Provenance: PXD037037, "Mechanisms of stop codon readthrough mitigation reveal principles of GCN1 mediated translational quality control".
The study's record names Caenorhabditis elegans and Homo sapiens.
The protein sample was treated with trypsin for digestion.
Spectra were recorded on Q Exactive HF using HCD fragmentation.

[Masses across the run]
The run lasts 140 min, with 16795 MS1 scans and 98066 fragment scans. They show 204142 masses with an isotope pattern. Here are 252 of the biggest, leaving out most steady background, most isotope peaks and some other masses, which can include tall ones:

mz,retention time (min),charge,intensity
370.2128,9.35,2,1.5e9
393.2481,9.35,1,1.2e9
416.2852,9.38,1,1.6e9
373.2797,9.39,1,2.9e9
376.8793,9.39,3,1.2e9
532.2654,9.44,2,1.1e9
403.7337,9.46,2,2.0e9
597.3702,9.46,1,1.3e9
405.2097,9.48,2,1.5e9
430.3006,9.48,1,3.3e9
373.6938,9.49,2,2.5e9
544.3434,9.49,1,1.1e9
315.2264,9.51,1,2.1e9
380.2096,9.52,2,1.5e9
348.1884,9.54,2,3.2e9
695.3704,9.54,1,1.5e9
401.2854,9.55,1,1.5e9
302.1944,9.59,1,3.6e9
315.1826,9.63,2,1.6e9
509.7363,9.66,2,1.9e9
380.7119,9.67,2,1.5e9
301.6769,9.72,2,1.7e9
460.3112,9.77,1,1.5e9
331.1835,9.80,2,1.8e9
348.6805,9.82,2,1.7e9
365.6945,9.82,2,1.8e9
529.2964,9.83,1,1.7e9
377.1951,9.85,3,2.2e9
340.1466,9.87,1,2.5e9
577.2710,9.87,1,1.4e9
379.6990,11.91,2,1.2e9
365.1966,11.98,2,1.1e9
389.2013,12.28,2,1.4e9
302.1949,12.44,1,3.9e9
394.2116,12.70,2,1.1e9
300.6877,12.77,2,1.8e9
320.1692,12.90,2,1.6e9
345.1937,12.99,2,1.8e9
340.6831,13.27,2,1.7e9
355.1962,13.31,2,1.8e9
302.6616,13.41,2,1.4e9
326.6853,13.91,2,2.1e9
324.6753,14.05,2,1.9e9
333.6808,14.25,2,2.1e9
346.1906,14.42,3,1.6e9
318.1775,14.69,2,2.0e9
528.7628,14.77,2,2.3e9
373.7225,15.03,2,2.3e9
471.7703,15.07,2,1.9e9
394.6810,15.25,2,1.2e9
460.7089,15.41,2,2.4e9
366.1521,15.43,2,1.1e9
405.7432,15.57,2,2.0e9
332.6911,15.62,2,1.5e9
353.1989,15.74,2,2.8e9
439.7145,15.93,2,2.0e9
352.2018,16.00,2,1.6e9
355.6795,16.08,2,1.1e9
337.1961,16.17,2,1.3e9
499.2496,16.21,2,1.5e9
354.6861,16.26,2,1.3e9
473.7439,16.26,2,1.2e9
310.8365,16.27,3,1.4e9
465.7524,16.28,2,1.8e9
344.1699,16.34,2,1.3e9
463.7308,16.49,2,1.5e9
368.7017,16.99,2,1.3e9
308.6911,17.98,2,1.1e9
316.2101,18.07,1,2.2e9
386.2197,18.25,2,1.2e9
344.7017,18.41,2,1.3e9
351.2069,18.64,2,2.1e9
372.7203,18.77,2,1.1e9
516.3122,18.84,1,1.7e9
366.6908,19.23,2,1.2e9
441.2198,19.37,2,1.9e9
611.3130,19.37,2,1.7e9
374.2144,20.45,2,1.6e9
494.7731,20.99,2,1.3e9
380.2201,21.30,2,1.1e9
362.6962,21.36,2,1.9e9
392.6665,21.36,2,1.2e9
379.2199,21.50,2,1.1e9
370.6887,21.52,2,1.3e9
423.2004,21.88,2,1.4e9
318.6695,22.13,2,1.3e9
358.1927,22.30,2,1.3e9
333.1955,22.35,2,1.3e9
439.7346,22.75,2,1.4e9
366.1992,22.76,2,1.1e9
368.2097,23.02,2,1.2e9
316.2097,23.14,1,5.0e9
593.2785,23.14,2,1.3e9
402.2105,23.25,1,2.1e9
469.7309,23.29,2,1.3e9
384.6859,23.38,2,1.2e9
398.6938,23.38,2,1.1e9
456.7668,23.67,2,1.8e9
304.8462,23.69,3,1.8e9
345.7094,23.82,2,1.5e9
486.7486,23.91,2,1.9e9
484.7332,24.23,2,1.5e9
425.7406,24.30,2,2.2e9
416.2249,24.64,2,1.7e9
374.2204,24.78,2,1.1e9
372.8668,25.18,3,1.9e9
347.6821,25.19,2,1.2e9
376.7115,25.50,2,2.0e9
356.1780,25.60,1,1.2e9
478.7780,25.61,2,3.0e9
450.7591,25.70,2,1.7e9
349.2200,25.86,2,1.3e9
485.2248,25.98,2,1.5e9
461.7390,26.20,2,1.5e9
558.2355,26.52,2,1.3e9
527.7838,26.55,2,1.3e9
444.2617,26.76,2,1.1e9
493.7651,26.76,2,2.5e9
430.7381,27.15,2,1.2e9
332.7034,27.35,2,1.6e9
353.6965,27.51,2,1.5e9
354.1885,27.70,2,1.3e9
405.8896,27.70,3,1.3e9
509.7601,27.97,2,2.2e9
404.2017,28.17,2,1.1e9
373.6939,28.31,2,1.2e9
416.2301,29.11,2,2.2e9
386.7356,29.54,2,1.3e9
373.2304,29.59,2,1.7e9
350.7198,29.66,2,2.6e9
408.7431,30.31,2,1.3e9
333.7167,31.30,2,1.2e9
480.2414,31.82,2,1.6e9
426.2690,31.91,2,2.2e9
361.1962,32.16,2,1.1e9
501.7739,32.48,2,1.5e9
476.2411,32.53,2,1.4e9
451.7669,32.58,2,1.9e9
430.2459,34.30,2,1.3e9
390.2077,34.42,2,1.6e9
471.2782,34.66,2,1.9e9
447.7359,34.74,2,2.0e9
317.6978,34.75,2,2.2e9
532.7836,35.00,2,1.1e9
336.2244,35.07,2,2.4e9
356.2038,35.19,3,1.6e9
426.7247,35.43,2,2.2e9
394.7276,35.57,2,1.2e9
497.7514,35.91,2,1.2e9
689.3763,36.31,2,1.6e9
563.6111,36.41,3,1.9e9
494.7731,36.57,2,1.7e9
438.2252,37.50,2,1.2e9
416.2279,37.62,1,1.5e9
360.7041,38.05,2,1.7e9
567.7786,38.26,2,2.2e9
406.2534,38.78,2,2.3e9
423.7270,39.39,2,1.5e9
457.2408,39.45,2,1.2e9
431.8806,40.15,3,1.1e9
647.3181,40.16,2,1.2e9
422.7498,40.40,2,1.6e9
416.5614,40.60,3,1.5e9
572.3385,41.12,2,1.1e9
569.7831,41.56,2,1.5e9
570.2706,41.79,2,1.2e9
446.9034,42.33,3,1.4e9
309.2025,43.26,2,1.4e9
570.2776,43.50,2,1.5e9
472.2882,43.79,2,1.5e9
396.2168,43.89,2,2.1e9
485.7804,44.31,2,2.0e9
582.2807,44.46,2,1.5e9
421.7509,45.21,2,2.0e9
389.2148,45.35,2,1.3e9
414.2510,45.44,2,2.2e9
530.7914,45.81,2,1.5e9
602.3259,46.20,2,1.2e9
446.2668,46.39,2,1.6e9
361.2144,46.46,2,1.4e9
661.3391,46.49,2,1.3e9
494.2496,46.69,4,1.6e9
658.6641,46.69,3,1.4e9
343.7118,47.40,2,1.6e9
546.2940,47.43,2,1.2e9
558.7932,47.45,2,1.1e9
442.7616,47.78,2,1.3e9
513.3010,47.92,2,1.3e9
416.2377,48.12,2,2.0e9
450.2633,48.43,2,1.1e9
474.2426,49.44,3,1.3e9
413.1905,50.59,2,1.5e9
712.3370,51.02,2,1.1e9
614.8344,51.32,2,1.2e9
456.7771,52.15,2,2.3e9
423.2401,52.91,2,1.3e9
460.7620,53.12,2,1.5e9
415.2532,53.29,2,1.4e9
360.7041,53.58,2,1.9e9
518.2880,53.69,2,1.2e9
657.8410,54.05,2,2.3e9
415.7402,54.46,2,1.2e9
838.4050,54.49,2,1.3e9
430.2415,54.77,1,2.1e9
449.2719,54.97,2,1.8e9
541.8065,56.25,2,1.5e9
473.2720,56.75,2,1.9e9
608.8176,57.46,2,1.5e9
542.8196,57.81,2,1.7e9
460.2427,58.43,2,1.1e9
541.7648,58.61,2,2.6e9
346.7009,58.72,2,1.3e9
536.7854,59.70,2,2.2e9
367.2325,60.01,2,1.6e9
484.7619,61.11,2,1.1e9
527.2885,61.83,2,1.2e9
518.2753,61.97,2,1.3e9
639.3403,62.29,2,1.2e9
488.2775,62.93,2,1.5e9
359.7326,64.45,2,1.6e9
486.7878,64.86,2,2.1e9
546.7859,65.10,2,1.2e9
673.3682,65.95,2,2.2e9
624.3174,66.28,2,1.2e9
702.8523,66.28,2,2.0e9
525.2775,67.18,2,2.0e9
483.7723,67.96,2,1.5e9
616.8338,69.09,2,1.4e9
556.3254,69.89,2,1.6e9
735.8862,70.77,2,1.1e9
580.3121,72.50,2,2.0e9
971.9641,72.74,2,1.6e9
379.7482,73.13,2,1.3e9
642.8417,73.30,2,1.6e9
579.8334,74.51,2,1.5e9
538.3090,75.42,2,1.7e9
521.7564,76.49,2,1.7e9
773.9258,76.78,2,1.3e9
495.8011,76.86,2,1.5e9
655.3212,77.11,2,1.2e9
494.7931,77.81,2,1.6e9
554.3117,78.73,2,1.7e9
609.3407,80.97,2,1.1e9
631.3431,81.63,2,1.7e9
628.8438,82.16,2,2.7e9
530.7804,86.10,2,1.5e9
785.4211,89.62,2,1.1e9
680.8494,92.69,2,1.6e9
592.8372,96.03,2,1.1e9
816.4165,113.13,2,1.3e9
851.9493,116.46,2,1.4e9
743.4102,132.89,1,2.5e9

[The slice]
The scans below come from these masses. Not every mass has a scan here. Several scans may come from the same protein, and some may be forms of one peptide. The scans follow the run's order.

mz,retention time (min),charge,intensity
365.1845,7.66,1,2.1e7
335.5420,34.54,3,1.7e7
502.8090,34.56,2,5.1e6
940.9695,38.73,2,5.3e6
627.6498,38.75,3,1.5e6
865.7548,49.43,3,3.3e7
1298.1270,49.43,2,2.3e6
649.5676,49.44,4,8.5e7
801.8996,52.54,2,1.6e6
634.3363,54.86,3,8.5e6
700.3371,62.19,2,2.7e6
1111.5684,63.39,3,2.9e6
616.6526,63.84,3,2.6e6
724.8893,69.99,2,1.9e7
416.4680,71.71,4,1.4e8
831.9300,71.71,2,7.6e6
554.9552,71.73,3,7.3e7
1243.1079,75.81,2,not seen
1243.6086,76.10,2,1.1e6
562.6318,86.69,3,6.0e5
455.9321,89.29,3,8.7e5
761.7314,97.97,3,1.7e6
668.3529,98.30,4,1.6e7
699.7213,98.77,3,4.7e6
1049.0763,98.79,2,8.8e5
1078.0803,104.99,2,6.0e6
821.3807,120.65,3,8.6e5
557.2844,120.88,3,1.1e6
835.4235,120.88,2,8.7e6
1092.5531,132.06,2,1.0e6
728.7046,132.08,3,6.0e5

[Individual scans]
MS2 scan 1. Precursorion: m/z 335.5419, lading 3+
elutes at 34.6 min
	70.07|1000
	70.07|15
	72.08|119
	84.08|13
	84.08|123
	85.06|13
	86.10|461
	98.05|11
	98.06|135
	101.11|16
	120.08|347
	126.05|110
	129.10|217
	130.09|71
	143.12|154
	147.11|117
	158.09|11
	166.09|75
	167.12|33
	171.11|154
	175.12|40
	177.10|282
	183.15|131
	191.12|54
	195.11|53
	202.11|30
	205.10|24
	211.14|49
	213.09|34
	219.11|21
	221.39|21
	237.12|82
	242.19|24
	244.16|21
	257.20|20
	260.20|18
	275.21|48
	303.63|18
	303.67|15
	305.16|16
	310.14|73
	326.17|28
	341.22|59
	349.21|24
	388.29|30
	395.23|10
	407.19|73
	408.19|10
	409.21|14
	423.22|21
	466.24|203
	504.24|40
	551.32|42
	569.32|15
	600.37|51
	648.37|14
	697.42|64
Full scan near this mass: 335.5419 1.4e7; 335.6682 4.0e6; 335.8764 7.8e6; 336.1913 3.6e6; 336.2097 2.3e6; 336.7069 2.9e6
Putative peptide: PPDPPIKLK
Confidence in the match: 95%
From: Titin (TTN, Q8WZ42, Homo sapiens)
Peak annotations: 70.07 imm P, 84.08 imm K-17, 86.10 imm L/I, 101.11 imm K, 129.10 y1-18, 130.09 y1-17, 147.11 y1, 167.12 a2, 177.10 b2-18, 183.15 PI-28 internal, 195.11 b2, 211.14 PI internal, 213.09 PD internal, 242.19 y2-18, 260.20 y2, 310.14 b3, 388.29 y3, 407.19 b4, 423.22 DPPI internal, 504.24 b5, 648.37 PDPPIK internal

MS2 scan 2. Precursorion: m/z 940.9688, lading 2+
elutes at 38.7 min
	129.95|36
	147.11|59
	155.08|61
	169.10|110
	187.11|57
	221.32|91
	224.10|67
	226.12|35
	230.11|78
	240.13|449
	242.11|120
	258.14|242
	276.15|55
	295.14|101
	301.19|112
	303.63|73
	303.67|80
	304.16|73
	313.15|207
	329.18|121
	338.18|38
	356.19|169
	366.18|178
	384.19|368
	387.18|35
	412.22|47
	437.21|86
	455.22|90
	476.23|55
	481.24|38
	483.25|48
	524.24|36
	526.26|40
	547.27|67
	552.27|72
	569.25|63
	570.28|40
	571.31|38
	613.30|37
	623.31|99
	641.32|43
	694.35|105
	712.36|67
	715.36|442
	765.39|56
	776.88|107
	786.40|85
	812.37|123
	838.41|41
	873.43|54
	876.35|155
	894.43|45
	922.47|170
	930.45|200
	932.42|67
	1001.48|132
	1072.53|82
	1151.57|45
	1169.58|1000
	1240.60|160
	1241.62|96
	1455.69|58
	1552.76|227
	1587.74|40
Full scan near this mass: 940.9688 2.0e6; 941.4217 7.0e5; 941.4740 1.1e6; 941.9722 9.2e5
Putative peptide: VSAAPGSAAPAAGSAPAAAEEK
Confidence in the match: 99%
From: Large ribosomal subunit protein P2 (RPLP2, P05387, Homo sapiens)
Peak annotations: 147.11 y1, 155.08 PG internal, 169.10 b2-18, 187.11 b2, 224.10 PGS-18 internal, 226.12 APG internal, 230.11 SAA internal, 240.13 b3-18, 242.11 PGS internal, 258.14 b3, 276.15 y2, 301.19 a4, 313.15 APGS internal, 329.18 b4, 384.19 PGSAA internal, 387.18 y3-18, 455.22 PAAGSA internal, 476.23 y4, 481.24 PGSAAP internal, 483.25 b6, 547.27 y5, 552.27 b7-18, 569.25 PAAAEE internal, 570.28 b7, 623.31 b8-18, 641.32 b8, 694.35 b9-18, 712.36 b9, 715.36 y7, 776.88 y18(2+), 786.40 y8, 873.43 y9, 930.45 y10, 1001.48 y11, 1072.53 y12, 1151.57 y13-18, 1169.58 y13, 1240.60 y14, 1455.69 y17, 1552.76 y18

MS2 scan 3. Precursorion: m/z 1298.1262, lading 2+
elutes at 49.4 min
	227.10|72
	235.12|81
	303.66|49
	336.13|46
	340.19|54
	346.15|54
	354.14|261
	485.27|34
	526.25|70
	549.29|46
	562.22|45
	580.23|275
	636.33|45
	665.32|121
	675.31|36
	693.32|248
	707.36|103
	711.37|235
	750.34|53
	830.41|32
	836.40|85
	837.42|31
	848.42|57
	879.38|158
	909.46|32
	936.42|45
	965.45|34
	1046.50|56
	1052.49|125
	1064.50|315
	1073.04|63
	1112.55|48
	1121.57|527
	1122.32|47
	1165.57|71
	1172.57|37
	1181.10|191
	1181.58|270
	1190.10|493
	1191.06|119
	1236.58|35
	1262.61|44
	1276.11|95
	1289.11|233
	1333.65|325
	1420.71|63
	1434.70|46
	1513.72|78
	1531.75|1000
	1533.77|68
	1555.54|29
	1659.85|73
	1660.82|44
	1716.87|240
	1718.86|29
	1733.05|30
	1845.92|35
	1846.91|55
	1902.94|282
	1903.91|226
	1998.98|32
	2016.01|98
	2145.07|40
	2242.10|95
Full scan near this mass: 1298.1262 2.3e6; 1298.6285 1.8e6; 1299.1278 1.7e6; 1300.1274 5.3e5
Putative peptide: TDHPEIGEGKPTPALSEEASSSSIR
Confidence in the match: 99%
From: MICOS complex subunit MIC60 (IMMT, Q16891, Homo sapiens)
Peak annotations: 227.10 PE internal, 235.12 HP internal, 336.13 b3-18, 340.19 PEI internal, 354.14 b3, 526.25 PEIGE internal, 549.29 y5, 562.22 b5-18, 580.23 b5, 636.33 y6, 665.32 a6, 675.31 b6-18, 693.32 b6, 707.36 y7, 750.34 b7, 836.40 y8, 879.38 b8, 936.42 b9, 965.45 y9, 1046.50 b10-18, 1052.49 y10, 1064.50 b10, 1073.04 y21(2+), 1112.55 y22-18(2+), 1121.57 y22(2+), 1165.57 y11, 1181.10 y23-18(2+), 1181.58 y23-17(2+), 1190.10 y23(2+), 1236.58 y12, 1262.61 b12, 1289.11 precursor-18(2+), 1333.65 y13, 1434.70 y14, 1513.72 y15-18, 1531.75 y15, 1659.85 y16, 1716.87 y17, 1845.92 y18, 1846.91 y18+i, 1902.94 y19, 1998.98 y20-17, 2016.01 y20, 2145.07 y21, 2242.10 y22

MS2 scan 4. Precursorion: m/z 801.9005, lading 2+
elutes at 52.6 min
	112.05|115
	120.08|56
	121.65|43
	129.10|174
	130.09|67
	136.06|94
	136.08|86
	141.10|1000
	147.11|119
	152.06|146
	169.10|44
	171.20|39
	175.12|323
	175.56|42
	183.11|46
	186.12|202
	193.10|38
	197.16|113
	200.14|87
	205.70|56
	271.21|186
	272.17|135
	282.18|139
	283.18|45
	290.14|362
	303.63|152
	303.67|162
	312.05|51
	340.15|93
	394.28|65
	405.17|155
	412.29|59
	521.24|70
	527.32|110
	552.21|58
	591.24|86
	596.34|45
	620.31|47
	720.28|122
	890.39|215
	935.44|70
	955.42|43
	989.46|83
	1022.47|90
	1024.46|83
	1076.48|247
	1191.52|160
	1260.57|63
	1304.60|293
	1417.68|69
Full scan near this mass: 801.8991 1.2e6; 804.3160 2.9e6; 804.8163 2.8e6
Putative peptide: K(+57.02)ILDSVGIEADDDR
Confidence in the match: 55%
Also possible: (+57.02)-KILDSVGIEADDDR, 30%
From: Large ribosomal subunit protein P2 (RPLP2, P05387, Homo sapiens)
Peak annotations, assuming the first: 175.12 y1, 271.21 a2, 282.18 b2-17, 290.14 y2, 394.28 b3-18, 405.17 y3, 412.29 b3, 527.32 b4, 591.24 y5, 596.34 b5-18, 720.28 y6, 890.39 y8, 989.46 y9, 1076.48 y10, 1191.52 y11, 1304.60 y12, 1417.68 y13

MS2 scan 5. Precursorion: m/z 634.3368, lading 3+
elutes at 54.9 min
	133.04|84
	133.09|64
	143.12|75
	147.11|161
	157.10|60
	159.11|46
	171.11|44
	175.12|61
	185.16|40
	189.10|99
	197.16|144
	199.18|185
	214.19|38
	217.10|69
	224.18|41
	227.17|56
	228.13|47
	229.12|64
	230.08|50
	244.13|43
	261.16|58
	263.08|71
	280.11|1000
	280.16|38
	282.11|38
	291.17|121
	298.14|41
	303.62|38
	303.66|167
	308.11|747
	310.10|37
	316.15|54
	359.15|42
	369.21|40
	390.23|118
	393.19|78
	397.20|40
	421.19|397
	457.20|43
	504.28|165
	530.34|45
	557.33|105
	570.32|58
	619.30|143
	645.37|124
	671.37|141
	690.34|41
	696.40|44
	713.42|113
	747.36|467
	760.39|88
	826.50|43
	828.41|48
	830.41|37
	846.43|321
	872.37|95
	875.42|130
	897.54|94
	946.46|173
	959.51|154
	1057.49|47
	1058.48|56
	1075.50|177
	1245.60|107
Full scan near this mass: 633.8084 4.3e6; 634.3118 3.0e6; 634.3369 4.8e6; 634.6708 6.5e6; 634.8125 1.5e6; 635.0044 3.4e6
Putative peptide: KILDSVGIEADDDRLNK
Confidence in the match: 99%
From: Large ribosomal subunit protein P2 (RPLP2, P05387, Homo sapiens)
Peak annotations: 147.11 y1, 214.19 a2, 224.18 b2-18, 244.13 y2-17, 261.16 y2, 298.14 LDS-18 internal, 316.15 LDS internal, 359.15 DSVG internal, 530.34 y4, 557.33 b5, 645.37 y5, 696.40 b7-17, 713.42 b7, 760.39 y6, 826.50 b8, 830.41 y15(2+), 875.42 y7, 946.46 y8, 1057.49 y9-18, 1058.48 y9-17, 1075.50 y9, 1245.60 y11
Probably co-isolated: C(+57.02)FIVGADNVGSK, charge 2, m/z 633.81; its peaks: 291.17 y3, 308.11 b2, 390.23 y4, 421.19 b3, 504.28 y5, 619.30 y6, 690.34 y7, 747.36 y8, 846.43 y9, 959.51 y10

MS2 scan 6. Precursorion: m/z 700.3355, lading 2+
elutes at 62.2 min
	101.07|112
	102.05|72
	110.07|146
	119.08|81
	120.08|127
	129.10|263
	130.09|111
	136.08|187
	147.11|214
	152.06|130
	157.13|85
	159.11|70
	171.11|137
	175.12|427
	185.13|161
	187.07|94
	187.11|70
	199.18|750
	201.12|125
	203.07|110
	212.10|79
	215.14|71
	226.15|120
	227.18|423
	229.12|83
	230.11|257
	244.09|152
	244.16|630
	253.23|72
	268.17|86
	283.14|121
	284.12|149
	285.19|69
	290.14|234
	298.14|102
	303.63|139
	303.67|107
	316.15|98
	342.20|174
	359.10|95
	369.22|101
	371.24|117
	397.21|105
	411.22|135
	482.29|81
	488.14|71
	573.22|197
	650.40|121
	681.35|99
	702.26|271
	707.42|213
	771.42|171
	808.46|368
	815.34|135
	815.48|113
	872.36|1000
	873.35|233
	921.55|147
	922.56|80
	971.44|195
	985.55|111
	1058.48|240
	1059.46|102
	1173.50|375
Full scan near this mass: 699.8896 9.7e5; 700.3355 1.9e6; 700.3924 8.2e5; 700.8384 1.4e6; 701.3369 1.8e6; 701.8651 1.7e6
Putative peptide: ILDSVGIEAD(-18.01)DDR
Confidence in the match: 45%
Also possible: ILDSVGIEADD(-18.01)DR, 45%; something else, 10%
From: Large ribosomal subunit protein P2 (RPLP2, P05387, Homo sapiens)
Peak annotations, assuming the first: 102.05 imm E, 175.12 y1, 199.18 a2, 227.18 b2, 290.14 y2, 298.14 LDS-18 internal, 316.15 LDS internal, 342.20 b3, 411.22 b4-18, 573.22 y5, 702.26 y6, 815.34 y7, 872.36 y8, 971.44 y9, 1058.48 y10, 1173.50 y11

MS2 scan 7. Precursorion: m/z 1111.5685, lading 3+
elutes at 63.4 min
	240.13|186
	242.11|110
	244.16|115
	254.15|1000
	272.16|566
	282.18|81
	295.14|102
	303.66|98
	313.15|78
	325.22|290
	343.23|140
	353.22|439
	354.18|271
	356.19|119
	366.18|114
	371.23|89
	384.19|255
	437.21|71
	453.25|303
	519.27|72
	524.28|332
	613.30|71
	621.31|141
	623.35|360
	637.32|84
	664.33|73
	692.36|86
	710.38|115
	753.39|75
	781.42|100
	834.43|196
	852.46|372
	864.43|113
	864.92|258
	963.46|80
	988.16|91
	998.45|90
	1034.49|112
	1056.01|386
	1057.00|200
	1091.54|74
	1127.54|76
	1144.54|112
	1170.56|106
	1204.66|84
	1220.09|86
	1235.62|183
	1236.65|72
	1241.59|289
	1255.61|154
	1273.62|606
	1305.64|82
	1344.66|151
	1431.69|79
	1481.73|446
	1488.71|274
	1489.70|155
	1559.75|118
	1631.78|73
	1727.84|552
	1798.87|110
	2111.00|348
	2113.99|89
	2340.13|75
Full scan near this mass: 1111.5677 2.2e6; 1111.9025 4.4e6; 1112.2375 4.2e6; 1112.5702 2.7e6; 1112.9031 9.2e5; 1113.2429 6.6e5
Putative peptide: LASVPAGGAVAVSAAPGSAAPAAGSAPAAAEEK(+58.01)KDEK
Confidence in the match: 70%
Also possible: something else, 30%
From: Large ribosomal subunit protein P2 (RPLP2, P05387, Homo sapiens), if the peptide is right
Peak annotations: 240.13 AAP internal, 242.11 PGS internal, 244.16 a3, 254.15 b3-18, 272.16 b3, 313.15 APGS internal, 343.23 a4, 353.22 b4-18, 354.18 PAGGA internal, 371.23 b4, 384.19 PGSAA internal, 453.25 PAGGAV internal, 519.27 y4, 637.32 y11(2+), 664.33 y12-17(2+), 834.43 y6, 864.43 y17(2+), 963.46 y7, 1034.49 y8, 1056.01 y22(2+), 1091.54 y23(2+), 1170.56 y25(2+), 1204.66 b15-18, 1220.09 y26(2+), 1255.61 y27(2+), 1273.62 y11, 1344.66 y12, 1431.69 y13, 1481.73 y33(2+), 1488.71 y14, 1559.75 y15, 1727.84 y17, 1798.87 y18, 2111.00 y22, 2340.13 y25

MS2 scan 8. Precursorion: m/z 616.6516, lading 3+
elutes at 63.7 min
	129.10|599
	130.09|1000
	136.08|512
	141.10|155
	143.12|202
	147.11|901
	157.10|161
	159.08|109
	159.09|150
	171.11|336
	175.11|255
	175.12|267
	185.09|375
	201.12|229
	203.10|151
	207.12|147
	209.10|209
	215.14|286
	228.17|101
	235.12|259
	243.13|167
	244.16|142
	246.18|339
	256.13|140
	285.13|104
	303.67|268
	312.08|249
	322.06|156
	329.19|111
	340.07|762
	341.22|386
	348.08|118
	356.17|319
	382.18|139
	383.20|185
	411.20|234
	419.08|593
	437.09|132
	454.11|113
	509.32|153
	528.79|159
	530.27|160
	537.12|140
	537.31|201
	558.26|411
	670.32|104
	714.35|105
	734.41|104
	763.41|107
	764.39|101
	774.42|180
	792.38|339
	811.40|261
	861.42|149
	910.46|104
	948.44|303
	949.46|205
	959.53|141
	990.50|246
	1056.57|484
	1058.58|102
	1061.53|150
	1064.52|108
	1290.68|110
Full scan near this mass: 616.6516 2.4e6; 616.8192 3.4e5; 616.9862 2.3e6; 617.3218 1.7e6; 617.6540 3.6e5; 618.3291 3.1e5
Putative peptide: TTAHFPHPPQ(+0.98)C(+57.02)TLLVK
Confidence in the match: 35%
Also possible: something else, 65%
From: ER membrane protein complex subunit 1 (EMC1, Q8N766, Homo sapiens), if the peptide is right
Peak annotations: 129.10 y1-18, 130.09 y1-17, 147.11 y1, 175.11 a2, 185.09 b2-18, 203.10 b2, 228.17 y2-18, 246.18 y2, 256.13 b3-18, 356.17 AHF internal, 382.18 HFP internal, 383.20 a4, 411.20 b4, 528.79 y9(2+), 530.27 a5, 558.26 b5, 714.35 PQ(+0.98)C(+57.02)TLL internal, 792.38 b7, 959.53 y8, 1056.57 y9, 1290.68 y11

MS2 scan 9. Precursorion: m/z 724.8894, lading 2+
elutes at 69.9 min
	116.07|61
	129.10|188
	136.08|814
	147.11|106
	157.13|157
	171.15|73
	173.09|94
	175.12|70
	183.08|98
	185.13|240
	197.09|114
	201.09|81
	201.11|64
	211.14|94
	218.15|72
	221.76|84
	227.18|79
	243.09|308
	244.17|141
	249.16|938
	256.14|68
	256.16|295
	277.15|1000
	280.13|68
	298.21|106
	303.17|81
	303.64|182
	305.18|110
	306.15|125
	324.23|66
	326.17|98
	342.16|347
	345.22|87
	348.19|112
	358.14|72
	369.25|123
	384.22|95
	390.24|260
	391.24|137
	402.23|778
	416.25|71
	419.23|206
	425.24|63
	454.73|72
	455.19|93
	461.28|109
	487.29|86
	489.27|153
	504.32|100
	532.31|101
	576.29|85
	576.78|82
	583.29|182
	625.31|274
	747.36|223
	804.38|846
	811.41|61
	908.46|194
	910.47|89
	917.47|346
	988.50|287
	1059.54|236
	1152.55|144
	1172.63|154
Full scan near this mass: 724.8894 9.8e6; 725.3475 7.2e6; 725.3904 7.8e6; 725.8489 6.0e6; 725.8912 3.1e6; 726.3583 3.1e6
Putative peptide: YLLAALGGNSSPSAK
Confidence in the match: 99%
From: Large ribosomal subunit protein P2 (RPLP2, P05387, Homo sapiens)
Peak annotations: 129.10 y1-18, 136.08 imm Y, 147.11 y1, 157.13 LA-28 internal, 185.13 LA internal, 218.15 y2, 227.18 LL internal, 249.16 a2, 256.16 LAA internal, 277.15 b2, 298.21 LLA internal, 305.18 y3, 369.25 LLAA internal, 384.22 y4-18, 390.24 b3, 402.23 y4, 461.28 b4, 489.27 y5, 532.31 b5, 576.29 y6, 747.36 y8, 804.38 y9, 917.47 y10, 988.50 y11, 1059.54 y12, 1172.63 y13

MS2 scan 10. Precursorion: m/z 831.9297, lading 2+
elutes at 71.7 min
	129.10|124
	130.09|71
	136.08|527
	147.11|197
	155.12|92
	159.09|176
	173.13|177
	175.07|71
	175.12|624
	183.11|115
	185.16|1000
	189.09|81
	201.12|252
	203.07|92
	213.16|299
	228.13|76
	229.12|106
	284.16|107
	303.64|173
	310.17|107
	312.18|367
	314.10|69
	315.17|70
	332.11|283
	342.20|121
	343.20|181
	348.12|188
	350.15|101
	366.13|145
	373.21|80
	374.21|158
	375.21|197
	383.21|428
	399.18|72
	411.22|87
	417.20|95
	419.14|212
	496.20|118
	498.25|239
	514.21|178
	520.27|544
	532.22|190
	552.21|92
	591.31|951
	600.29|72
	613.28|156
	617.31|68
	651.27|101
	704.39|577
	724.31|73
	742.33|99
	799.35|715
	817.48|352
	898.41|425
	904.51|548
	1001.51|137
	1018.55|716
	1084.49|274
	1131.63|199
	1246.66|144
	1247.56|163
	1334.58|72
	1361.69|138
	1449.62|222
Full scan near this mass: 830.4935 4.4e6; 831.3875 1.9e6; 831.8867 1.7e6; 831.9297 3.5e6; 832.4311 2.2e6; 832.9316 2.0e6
Putative peptide: LSTDDLNSLIAHAHR
Confidence in the match: 99%
From: MICOS complex subunit MIC60 (IMMT, Q16891, Homo sapiens)
Peak annotations: 173.13 a2, 175.12 y1, 183.11 b2-18, 189.09 ST internal, 201.12 b2, 228.13 LN internal, 229.12 DL internal, 284.16 b3-18, 312.18 y2, 314.10 TDD-18 internal, 315.17 LNS internal, 332.11 TDD internal, 383.21 y3, 399.18 b4-18, 417.20 b4, 419.14 STDD internal, 514.21 b5-18, 520.27 y4, 532.22 b5, 591.31 y5, 704.39 y6, 742.33 b7-17, 817.48 y7, 904.51 y8, 1018.55 y9, 1131.63 y10, 1246.66 y11, 1361.69 y12

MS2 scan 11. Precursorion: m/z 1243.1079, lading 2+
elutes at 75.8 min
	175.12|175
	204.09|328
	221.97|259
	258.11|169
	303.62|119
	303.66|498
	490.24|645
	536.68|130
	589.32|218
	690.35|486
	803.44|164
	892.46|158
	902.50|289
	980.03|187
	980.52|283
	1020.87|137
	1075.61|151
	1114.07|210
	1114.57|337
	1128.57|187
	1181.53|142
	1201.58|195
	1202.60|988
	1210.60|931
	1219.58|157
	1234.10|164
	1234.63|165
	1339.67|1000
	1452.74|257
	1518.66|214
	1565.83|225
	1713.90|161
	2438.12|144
Putative peptide: GTAEGAVDAM(+15.99)LLHGQDVITVSNGGR with an M+1 precursor
Confidence in the match: 90%
From: ER membrane protein complex subunit 1 (EMC1, Q8N766, Homo sapiens)
Peak annotations: 175.12 y1, 258.11 AEG internal, 490.24 y5, 589.32 y6, 690.35 y7, 803.44 y8, 892.46 y17(2+), 902.50 y9, 1128.57 y11-17, 1202.60 y12, 1210.60 precursor-64(2+), 1234.10 precursor-17(2+), 1339.67 y13, 1452.74 y14, 1565.83 y15

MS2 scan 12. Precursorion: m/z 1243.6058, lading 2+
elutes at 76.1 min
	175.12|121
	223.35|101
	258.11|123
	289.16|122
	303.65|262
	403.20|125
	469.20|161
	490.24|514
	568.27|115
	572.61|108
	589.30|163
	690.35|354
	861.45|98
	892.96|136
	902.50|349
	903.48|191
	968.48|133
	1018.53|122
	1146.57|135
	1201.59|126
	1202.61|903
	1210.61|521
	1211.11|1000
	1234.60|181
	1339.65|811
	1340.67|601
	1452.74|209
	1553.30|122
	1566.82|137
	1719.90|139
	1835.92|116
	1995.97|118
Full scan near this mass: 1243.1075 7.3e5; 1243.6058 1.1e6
Putative peptide: GTAEGAVDAM(+15.99)LLHGQDVITVSNGGR with an M+2 precursor
Confidence in the match: 90%
From: ER membrane protein complex subunit 1 (EMC1, Q8N766, Homo sapiens)
Peak annotations: 175.12 y1, 258.11 AEG internal, 289.16 y3, 403.20 y4, 469.20 b6-18, 490.24 y5, 568.27 b7-18, 589.30 y6, 690.35 y7, 902.50 y9, 1202.61 y12, 1210.61 precursor-64(2+), 1211.11 precursor-64(2+)+i, 1339.65 b14, 1452.74 y14, 1719.90 y17-64

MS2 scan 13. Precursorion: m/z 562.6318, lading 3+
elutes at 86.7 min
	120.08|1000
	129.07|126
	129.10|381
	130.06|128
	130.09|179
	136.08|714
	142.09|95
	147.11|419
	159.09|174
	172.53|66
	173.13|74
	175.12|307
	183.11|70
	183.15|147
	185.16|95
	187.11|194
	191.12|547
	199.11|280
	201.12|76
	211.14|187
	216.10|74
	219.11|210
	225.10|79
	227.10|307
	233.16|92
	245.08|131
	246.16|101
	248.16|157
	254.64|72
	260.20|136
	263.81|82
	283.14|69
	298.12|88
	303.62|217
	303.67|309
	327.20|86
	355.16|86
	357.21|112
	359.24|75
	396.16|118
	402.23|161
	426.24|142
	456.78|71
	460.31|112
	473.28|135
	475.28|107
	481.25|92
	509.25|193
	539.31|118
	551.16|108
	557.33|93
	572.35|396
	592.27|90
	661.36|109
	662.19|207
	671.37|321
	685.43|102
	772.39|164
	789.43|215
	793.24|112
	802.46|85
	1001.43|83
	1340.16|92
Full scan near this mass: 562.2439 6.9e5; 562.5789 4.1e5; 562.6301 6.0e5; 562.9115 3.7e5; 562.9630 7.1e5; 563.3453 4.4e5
Putative peptide: K(+58.01)GISLNPEQWSQLK
Confidence in the match: 75%
Also possible: something else, 25%
From: Activated RNA polymerase II transcriptional coactivator p15 (SUB1, P53999, Homo sapiens), if the peptide is right
Peak annotations: 129.10 y1-18, 130.09 y1-17, 147.11 y1, 159.09 imm W, 227.10 b2-17, 260.20 y2, 355.16 PEQ internal, 357.21 b3, 426.24 b4-18, 475.28 y4, 539.31 b5-18, 557.33 b5, 661.36 y5, 671.37 b6, 772.39 y6-17, 789.43 y6

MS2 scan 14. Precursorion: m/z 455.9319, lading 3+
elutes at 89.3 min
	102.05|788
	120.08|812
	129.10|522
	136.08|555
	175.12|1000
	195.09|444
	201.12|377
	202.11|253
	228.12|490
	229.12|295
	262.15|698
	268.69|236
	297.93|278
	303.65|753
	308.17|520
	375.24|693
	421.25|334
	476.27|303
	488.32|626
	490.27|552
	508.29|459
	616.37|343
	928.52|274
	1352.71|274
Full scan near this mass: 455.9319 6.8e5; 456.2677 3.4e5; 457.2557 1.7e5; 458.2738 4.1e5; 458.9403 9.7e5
Putative peptide: HGILSIEQLISR
Confidence in the match: 99%
From: Golgi pH regulator A (GPR89A, B7ZAQ6, Homo sapiens)
Peak annotations: 102.05 imm E, 175.12 y1, 195.09 b2, 201.12 LS internal, 262.15 y2, 308.17 b3, 375.24 y3, 421.25 b4, 488.32 y4, 490.27 b5-18, 508.29 b5, 616.37 y5, 928.52 y8-17

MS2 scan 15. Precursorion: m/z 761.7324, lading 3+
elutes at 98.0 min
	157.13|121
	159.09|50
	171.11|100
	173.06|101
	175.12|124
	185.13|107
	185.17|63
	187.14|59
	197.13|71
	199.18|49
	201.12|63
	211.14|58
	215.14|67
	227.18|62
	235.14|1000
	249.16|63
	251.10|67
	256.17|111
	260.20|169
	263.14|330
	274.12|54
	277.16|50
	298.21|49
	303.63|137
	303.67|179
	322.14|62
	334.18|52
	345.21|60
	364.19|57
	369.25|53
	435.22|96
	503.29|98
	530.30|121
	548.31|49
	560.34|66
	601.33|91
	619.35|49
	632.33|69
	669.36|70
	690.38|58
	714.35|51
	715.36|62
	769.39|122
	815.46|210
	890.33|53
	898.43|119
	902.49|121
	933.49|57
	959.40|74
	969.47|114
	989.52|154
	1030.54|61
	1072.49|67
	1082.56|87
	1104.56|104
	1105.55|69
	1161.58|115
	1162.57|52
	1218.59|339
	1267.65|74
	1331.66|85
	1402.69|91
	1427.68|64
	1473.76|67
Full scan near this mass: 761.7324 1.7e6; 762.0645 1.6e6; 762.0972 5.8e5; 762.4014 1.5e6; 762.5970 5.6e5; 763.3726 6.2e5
Putative peptide: YVASYLLAALGGNSSPSAK(+58.01)DIK
Confidence in the match: 35%
Also possible: something else, 65%
From: Large ribosomal subunit protein P2 (RPLP2, P05387, Homo sapiens), if the peptide is right
Peak annotations: 235.14 a2, 256.17 LAA internal, 260.20 y2, 263.14 b2, 298.21 LLA internal, 322.14 ASY internal, 334.18 b3, 364.19 SYL internal, 369.25 LLAA internal, 1104.56 y10, 1161.58 y11, 1218.59 y12, 1331.66 y13, 1402.69 y14, 1473.76 y15

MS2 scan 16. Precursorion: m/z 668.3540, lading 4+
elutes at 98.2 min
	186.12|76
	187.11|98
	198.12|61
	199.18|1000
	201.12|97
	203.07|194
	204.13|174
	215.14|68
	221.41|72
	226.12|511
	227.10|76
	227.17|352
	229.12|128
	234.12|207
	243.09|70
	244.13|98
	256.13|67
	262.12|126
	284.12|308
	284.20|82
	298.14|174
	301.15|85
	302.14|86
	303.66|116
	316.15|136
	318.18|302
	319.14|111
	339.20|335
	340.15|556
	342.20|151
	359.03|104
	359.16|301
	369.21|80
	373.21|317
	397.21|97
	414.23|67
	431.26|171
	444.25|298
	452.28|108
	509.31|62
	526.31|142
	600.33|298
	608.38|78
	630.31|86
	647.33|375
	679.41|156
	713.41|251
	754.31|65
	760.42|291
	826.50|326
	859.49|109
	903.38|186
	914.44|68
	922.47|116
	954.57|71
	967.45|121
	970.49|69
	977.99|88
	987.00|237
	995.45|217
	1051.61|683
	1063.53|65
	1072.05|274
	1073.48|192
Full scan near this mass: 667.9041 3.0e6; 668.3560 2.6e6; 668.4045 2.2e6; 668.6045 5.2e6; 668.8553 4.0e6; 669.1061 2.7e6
Putative peptide: ILDSVGIEADDDRLNK(+57.02)VISELNGK
Confidence in the match: 35%
Also possible: something else, 65%
From: Large ribosomal subunit protein P2 (RPLP2, P05387, Homo sapiens), if the peptide is right
Peak annotations: 186.12 y2-18, 187.11 y2-17, 199.18 a2, 204.13 y2, 226.12 SVG-18 internal, 227.17 b2, 244.13 SVG internal, 284.12 DSV-18 internal, 298.14 LDS-18 internal, 301.15 y3-17, 302.14 DSV internal, 316.15 LDS internal, 318.18 y3, 342.20 b3, 359.16 DSVG internal, 414.23 y4-17, 431.26 y4, 630.31 y6-17, 647.33 y6, 760.42 y7, 859.49 y8, 922.47 y16(2+), 977.99 y17-18(2+), 987.00 y17(2+), 1063.53 y19-17(2+), 1072.05 y19(2+)

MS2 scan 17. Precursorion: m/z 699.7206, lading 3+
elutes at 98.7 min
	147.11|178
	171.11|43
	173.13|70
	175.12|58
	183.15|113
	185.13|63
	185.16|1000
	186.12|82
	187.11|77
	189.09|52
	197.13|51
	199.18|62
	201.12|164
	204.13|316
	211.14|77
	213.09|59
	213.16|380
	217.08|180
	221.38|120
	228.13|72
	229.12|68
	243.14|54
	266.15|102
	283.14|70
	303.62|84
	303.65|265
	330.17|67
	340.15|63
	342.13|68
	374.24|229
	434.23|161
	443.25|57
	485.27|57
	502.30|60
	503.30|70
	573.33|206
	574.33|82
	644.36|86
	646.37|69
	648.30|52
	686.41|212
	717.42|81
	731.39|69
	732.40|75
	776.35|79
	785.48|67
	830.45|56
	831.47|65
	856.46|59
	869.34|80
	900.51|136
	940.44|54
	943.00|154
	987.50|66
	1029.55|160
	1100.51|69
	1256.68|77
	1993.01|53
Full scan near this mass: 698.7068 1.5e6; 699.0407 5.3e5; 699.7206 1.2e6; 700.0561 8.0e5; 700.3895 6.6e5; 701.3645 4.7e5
Putative peptide: VISELNGKNIEDVIAQGIGK
Confidence in the match: 99%
From: Large ribosomal subunit protein P2 (RPLP2, P05387, Homo sapiens)
Peak annotations: 147.11 y1, 171.11 GI internal, 173.13 IS-28 internal, 185.13 IA internal, 185.16 a2, 186.12 y2-18, 187.11 y2-17, 189.09 SE-28 internal, 201.12 IS internal, 204.13 y2, 213.16 b2, 217.08 SE internal, 228.13 LN internal, 243.14 y5-17(2+), 374.24 y4, 443.25 ISEL internal, 485.27 y5-17, 502.30 y5, 573.33 y6, 686.41 y7, 785.48 y8, 900.51 y9, 943.00 y18(2+), 1029.55 y10, 1256.68 y12

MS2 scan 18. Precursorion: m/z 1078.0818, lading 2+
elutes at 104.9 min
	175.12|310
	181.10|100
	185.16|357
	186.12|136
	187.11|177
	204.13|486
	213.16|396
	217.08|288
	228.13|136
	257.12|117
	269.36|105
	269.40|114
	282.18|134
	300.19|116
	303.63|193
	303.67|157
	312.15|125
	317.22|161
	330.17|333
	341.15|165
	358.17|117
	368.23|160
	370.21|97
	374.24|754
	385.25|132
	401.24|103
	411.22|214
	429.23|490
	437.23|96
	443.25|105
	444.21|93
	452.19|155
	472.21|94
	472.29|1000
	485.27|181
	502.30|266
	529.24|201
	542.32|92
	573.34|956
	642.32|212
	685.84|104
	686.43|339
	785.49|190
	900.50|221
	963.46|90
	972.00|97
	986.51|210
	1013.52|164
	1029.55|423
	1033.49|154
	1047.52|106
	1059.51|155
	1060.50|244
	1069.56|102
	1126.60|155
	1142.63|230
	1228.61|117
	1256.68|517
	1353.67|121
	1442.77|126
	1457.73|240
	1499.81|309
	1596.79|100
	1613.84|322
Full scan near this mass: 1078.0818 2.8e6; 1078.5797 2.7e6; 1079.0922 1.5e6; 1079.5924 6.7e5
Against scan 17, the neutral mass is about 58.01 Da heavier. Recurring here: scan 17's y4, y5, y6, y7, y8, y9, y10 and y12. Moved by the same mass, divided by the ion's charge: scan 17's y18(2+) to 972.00.
Putative peptide: VISELNGK(+58.01)NIEDVIAQGIGK
Confidence in the match: 75%
Also possible: something else, 25%
From: Large ribosomal subunit protein P2 (RPLP2, P05387, Homo sapiens), if the peptide is right
Peak annotations: 185.16 a2, 186.12 y2-18, 187.11 y2-17, 204.13 y2, 213.16 b2, 217.08 SE internal, 228.13 LN internal, 257.12 AQG internal, 282.18 b3-18, 300.19 b3, 312.15 ISE-18 internal, 317.22 y3, 330.17 ISE internal, 370.21 IAQG internal, 374.24 y4, 401.24 a4, 411.22 b4-18, 429.23 b4, 443.25 ISEL internal, 444.21 SELN internal, 472.21 NGK(+58.01)N internal, 485.27 y5-17, 502.30 y5, 542.32 b5, 573.34 y6, 685.84 b12(2+), 686.43 y7, 785.49 y8, 900.50 y9, 972.00 y18(2+), 1013.52 b9, 1029.55 y10, 1069.56 precursor-17(2+), 1126.60 b10, 1142.63 y11, 1256.68 y12, 1353.67 b12-17, 1442.77 y13, 1499.81 y14, 1596.79 y15-17, 1613.84 y15

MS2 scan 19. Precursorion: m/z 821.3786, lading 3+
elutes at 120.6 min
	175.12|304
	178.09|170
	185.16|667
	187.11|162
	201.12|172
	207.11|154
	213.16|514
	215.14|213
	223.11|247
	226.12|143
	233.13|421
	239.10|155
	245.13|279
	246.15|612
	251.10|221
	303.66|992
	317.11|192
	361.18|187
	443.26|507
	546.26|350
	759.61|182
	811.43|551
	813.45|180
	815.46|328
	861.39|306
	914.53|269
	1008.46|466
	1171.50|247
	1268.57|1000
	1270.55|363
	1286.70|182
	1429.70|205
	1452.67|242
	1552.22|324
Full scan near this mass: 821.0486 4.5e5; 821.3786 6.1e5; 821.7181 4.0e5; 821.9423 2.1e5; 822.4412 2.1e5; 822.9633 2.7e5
Putative peptide: none found

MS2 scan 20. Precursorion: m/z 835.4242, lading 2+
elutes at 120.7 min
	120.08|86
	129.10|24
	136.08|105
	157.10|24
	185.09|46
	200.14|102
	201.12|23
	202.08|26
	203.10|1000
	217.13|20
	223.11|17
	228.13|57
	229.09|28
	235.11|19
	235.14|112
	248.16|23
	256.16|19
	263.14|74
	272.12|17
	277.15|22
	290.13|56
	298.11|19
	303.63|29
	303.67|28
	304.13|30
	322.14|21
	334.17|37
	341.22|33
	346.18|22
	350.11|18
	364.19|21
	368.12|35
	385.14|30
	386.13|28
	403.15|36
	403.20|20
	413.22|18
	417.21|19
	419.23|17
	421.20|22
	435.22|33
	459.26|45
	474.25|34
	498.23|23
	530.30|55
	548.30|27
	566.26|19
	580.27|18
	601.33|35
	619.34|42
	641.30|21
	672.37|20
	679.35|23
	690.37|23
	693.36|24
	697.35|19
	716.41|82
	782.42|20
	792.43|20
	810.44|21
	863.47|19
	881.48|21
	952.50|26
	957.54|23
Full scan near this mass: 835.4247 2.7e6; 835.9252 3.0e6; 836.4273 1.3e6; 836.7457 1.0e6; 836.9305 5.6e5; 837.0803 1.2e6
Putative peptide: YVASYLLAALGGNSSPS
Confidence in the match: 99%
From: Large ribosomal subunit protein P2 (RPLP2, P05387, Homo sapiens)
Peak annotations: 136.08 imm Y, 185.09 y2-18, 202.08 NS internal, 203.10 y2, 228.13 LGG internal, 229.09 GGN internal, 235.14 a2, 256.16 LAA internal, 263.14 b2, 272.12 y3-18, 277.15 YL internal, 290.13 y3, 304.13 ASY-18 internal, 322.14 ASY internal, 334.17 b3, 346.18 SYL-18 internal, 364.19 SYL internal, 403.20 b4-18, 421.20 b4, 435.22 ASYL internal, 566.26 b5-18, 679.35 b6-18, 697.35 b6, 792.43 b7-18, 810.44 b7, 863.47 b8-18, 881.48 b8, 952.50 b9

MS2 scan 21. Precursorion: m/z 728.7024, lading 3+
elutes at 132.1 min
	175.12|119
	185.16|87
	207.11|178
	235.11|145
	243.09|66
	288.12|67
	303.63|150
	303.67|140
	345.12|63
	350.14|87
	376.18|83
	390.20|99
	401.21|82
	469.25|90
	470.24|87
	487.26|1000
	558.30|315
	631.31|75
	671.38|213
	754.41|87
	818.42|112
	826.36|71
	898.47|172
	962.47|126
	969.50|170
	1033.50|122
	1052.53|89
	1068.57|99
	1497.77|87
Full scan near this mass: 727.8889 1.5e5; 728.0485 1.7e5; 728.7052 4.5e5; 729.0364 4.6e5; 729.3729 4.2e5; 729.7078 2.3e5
Putative peptide: YADTLFDILVAGSM(+15.99)LAPGGTR
Confidence in the match: 99%
From: eIF5-mimic protein 1 (BZW2, Q9Y6E2, Homo sapiens)
Peak annotations: 175.12 y1, 207.11 a2, 235.11 b2, 288.12 ADT internal, 350.14 b3, 376.18 LFD internal, 390.20 y4, 469.25 y5-18, 470.24 y5-17, 487.26 y5, 558.30 y6, 671.38 y7, 818.42 y8, 826.36 b7, 898.47 y10-64, 962.47 y10, 969.50 y11-64, 1033.50 y11, 1052.53 b9

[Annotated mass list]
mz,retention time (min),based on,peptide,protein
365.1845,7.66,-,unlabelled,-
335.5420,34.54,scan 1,PPDPPIKLK,TTN
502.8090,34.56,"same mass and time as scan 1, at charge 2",PPDPPIKLK,TTN
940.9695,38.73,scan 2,VSAAPGSAAPAAGSAPAAAEEK,RPLP2
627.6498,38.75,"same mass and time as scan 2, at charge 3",VSAAPGSAAPAAGSAPAAAEEK,RPLP2
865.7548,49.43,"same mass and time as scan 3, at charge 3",TDHPEIGEGKPTPALSEEASSSSIR,IMMT
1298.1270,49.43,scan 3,TDHPEIGEGKPTPALSEEASSSSIR,IMMT
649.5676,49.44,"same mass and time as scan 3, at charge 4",TDHPEIGEGKPTPALSEEASSSSIR,IMMT
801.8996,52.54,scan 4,K(+57.02)ILDSVGIEADDDR (site uncertain),RPLP2
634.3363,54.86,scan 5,KILDSVGIEADDDRLNK,RPLP2
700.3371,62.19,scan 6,ILDSVGIEAD(-18.01)DDR (site uncertain),RPLP2
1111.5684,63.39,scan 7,LASVPAGGAVAVSAAPGSAAPAAGSAPAAAEEK(+58.01)KDEK (uncertain),"RPLP2, if the peptide is right"
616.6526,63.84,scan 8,TTAHFPHPPQ(+0.98)C(+57.02)TLLVK (only a guess),"EMC1, if the peptide is right"
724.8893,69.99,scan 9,YLLAALGGNSSPSAK,RPLP2
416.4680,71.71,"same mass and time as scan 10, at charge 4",LSTDDLNSLIAHAHR,IMMT
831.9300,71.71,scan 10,LSTDDLNSLIAHAHR,IMMT
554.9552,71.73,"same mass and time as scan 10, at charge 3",LSTDDLNSLIAHAHR,IMMT
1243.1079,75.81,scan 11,GTAEGAVDAM(+15.99)LLHGQDVITVSNGGR with an M+1 precursor,EMC1
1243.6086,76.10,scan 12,GTAEGAVDAM(+15.99)LLHGQDVITVSNGGR with an M+2 precursor,EMC1
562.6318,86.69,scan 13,K(+58.01)GISLNPEQWSQLK (uncertain),"SUB1, if the peptide is right"
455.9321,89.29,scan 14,HGILSIEQLISR,GPR89A
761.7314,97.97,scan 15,YVASYLLAALGGNSSPSAK(+58.01)DIK (only a guess),"RPLP2, if the peptide is right"
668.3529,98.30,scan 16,ILDSVGIEADDDRLNK(+57.02)VISELNGK (only a guess),"RPLP2, if the peptide is right"
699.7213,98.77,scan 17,VISELNGKNIEDVIAQGIGK,RPLP2
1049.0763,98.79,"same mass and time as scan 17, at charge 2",VISELNGKNIEDVIAQGIGK,RPLP2
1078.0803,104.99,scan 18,VISELNGK(+58.01)NIEDVIAQGIGK (uncertain),"RPLP2, if the peptide is right"
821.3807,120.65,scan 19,unlabelled,-
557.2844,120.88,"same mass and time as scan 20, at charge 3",YVASYLLAALGGNSSPS,RPLP2
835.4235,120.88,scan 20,YVASYLLAALGGNSSPS,RPLP2
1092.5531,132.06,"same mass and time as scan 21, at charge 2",YADTLFDILVAGSM(+15.99)LAPGGTR,BZW2
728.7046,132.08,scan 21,YADTLFDILVAGSM(+15.99)LAPGGTR,BZW2

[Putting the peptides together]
- Scans 2, 4, 5, 6, 9, 17 and 20: 7 peptides of Large ribosomal subunit protein P2 (RPLP2, P05387, Homo sapiens). These scans cover residues 3-21, 25-61 and 73-94 of its 115 residues. Scans 7, 15, 16 and 18 may belong here too.
- Scans 3 and 10: 2 peptides of MICOS complex subunit MIC60 (IMMT, Q16891, Homo sapiens). These scans cover residues 171-195 and 396-410 of its 758 residues.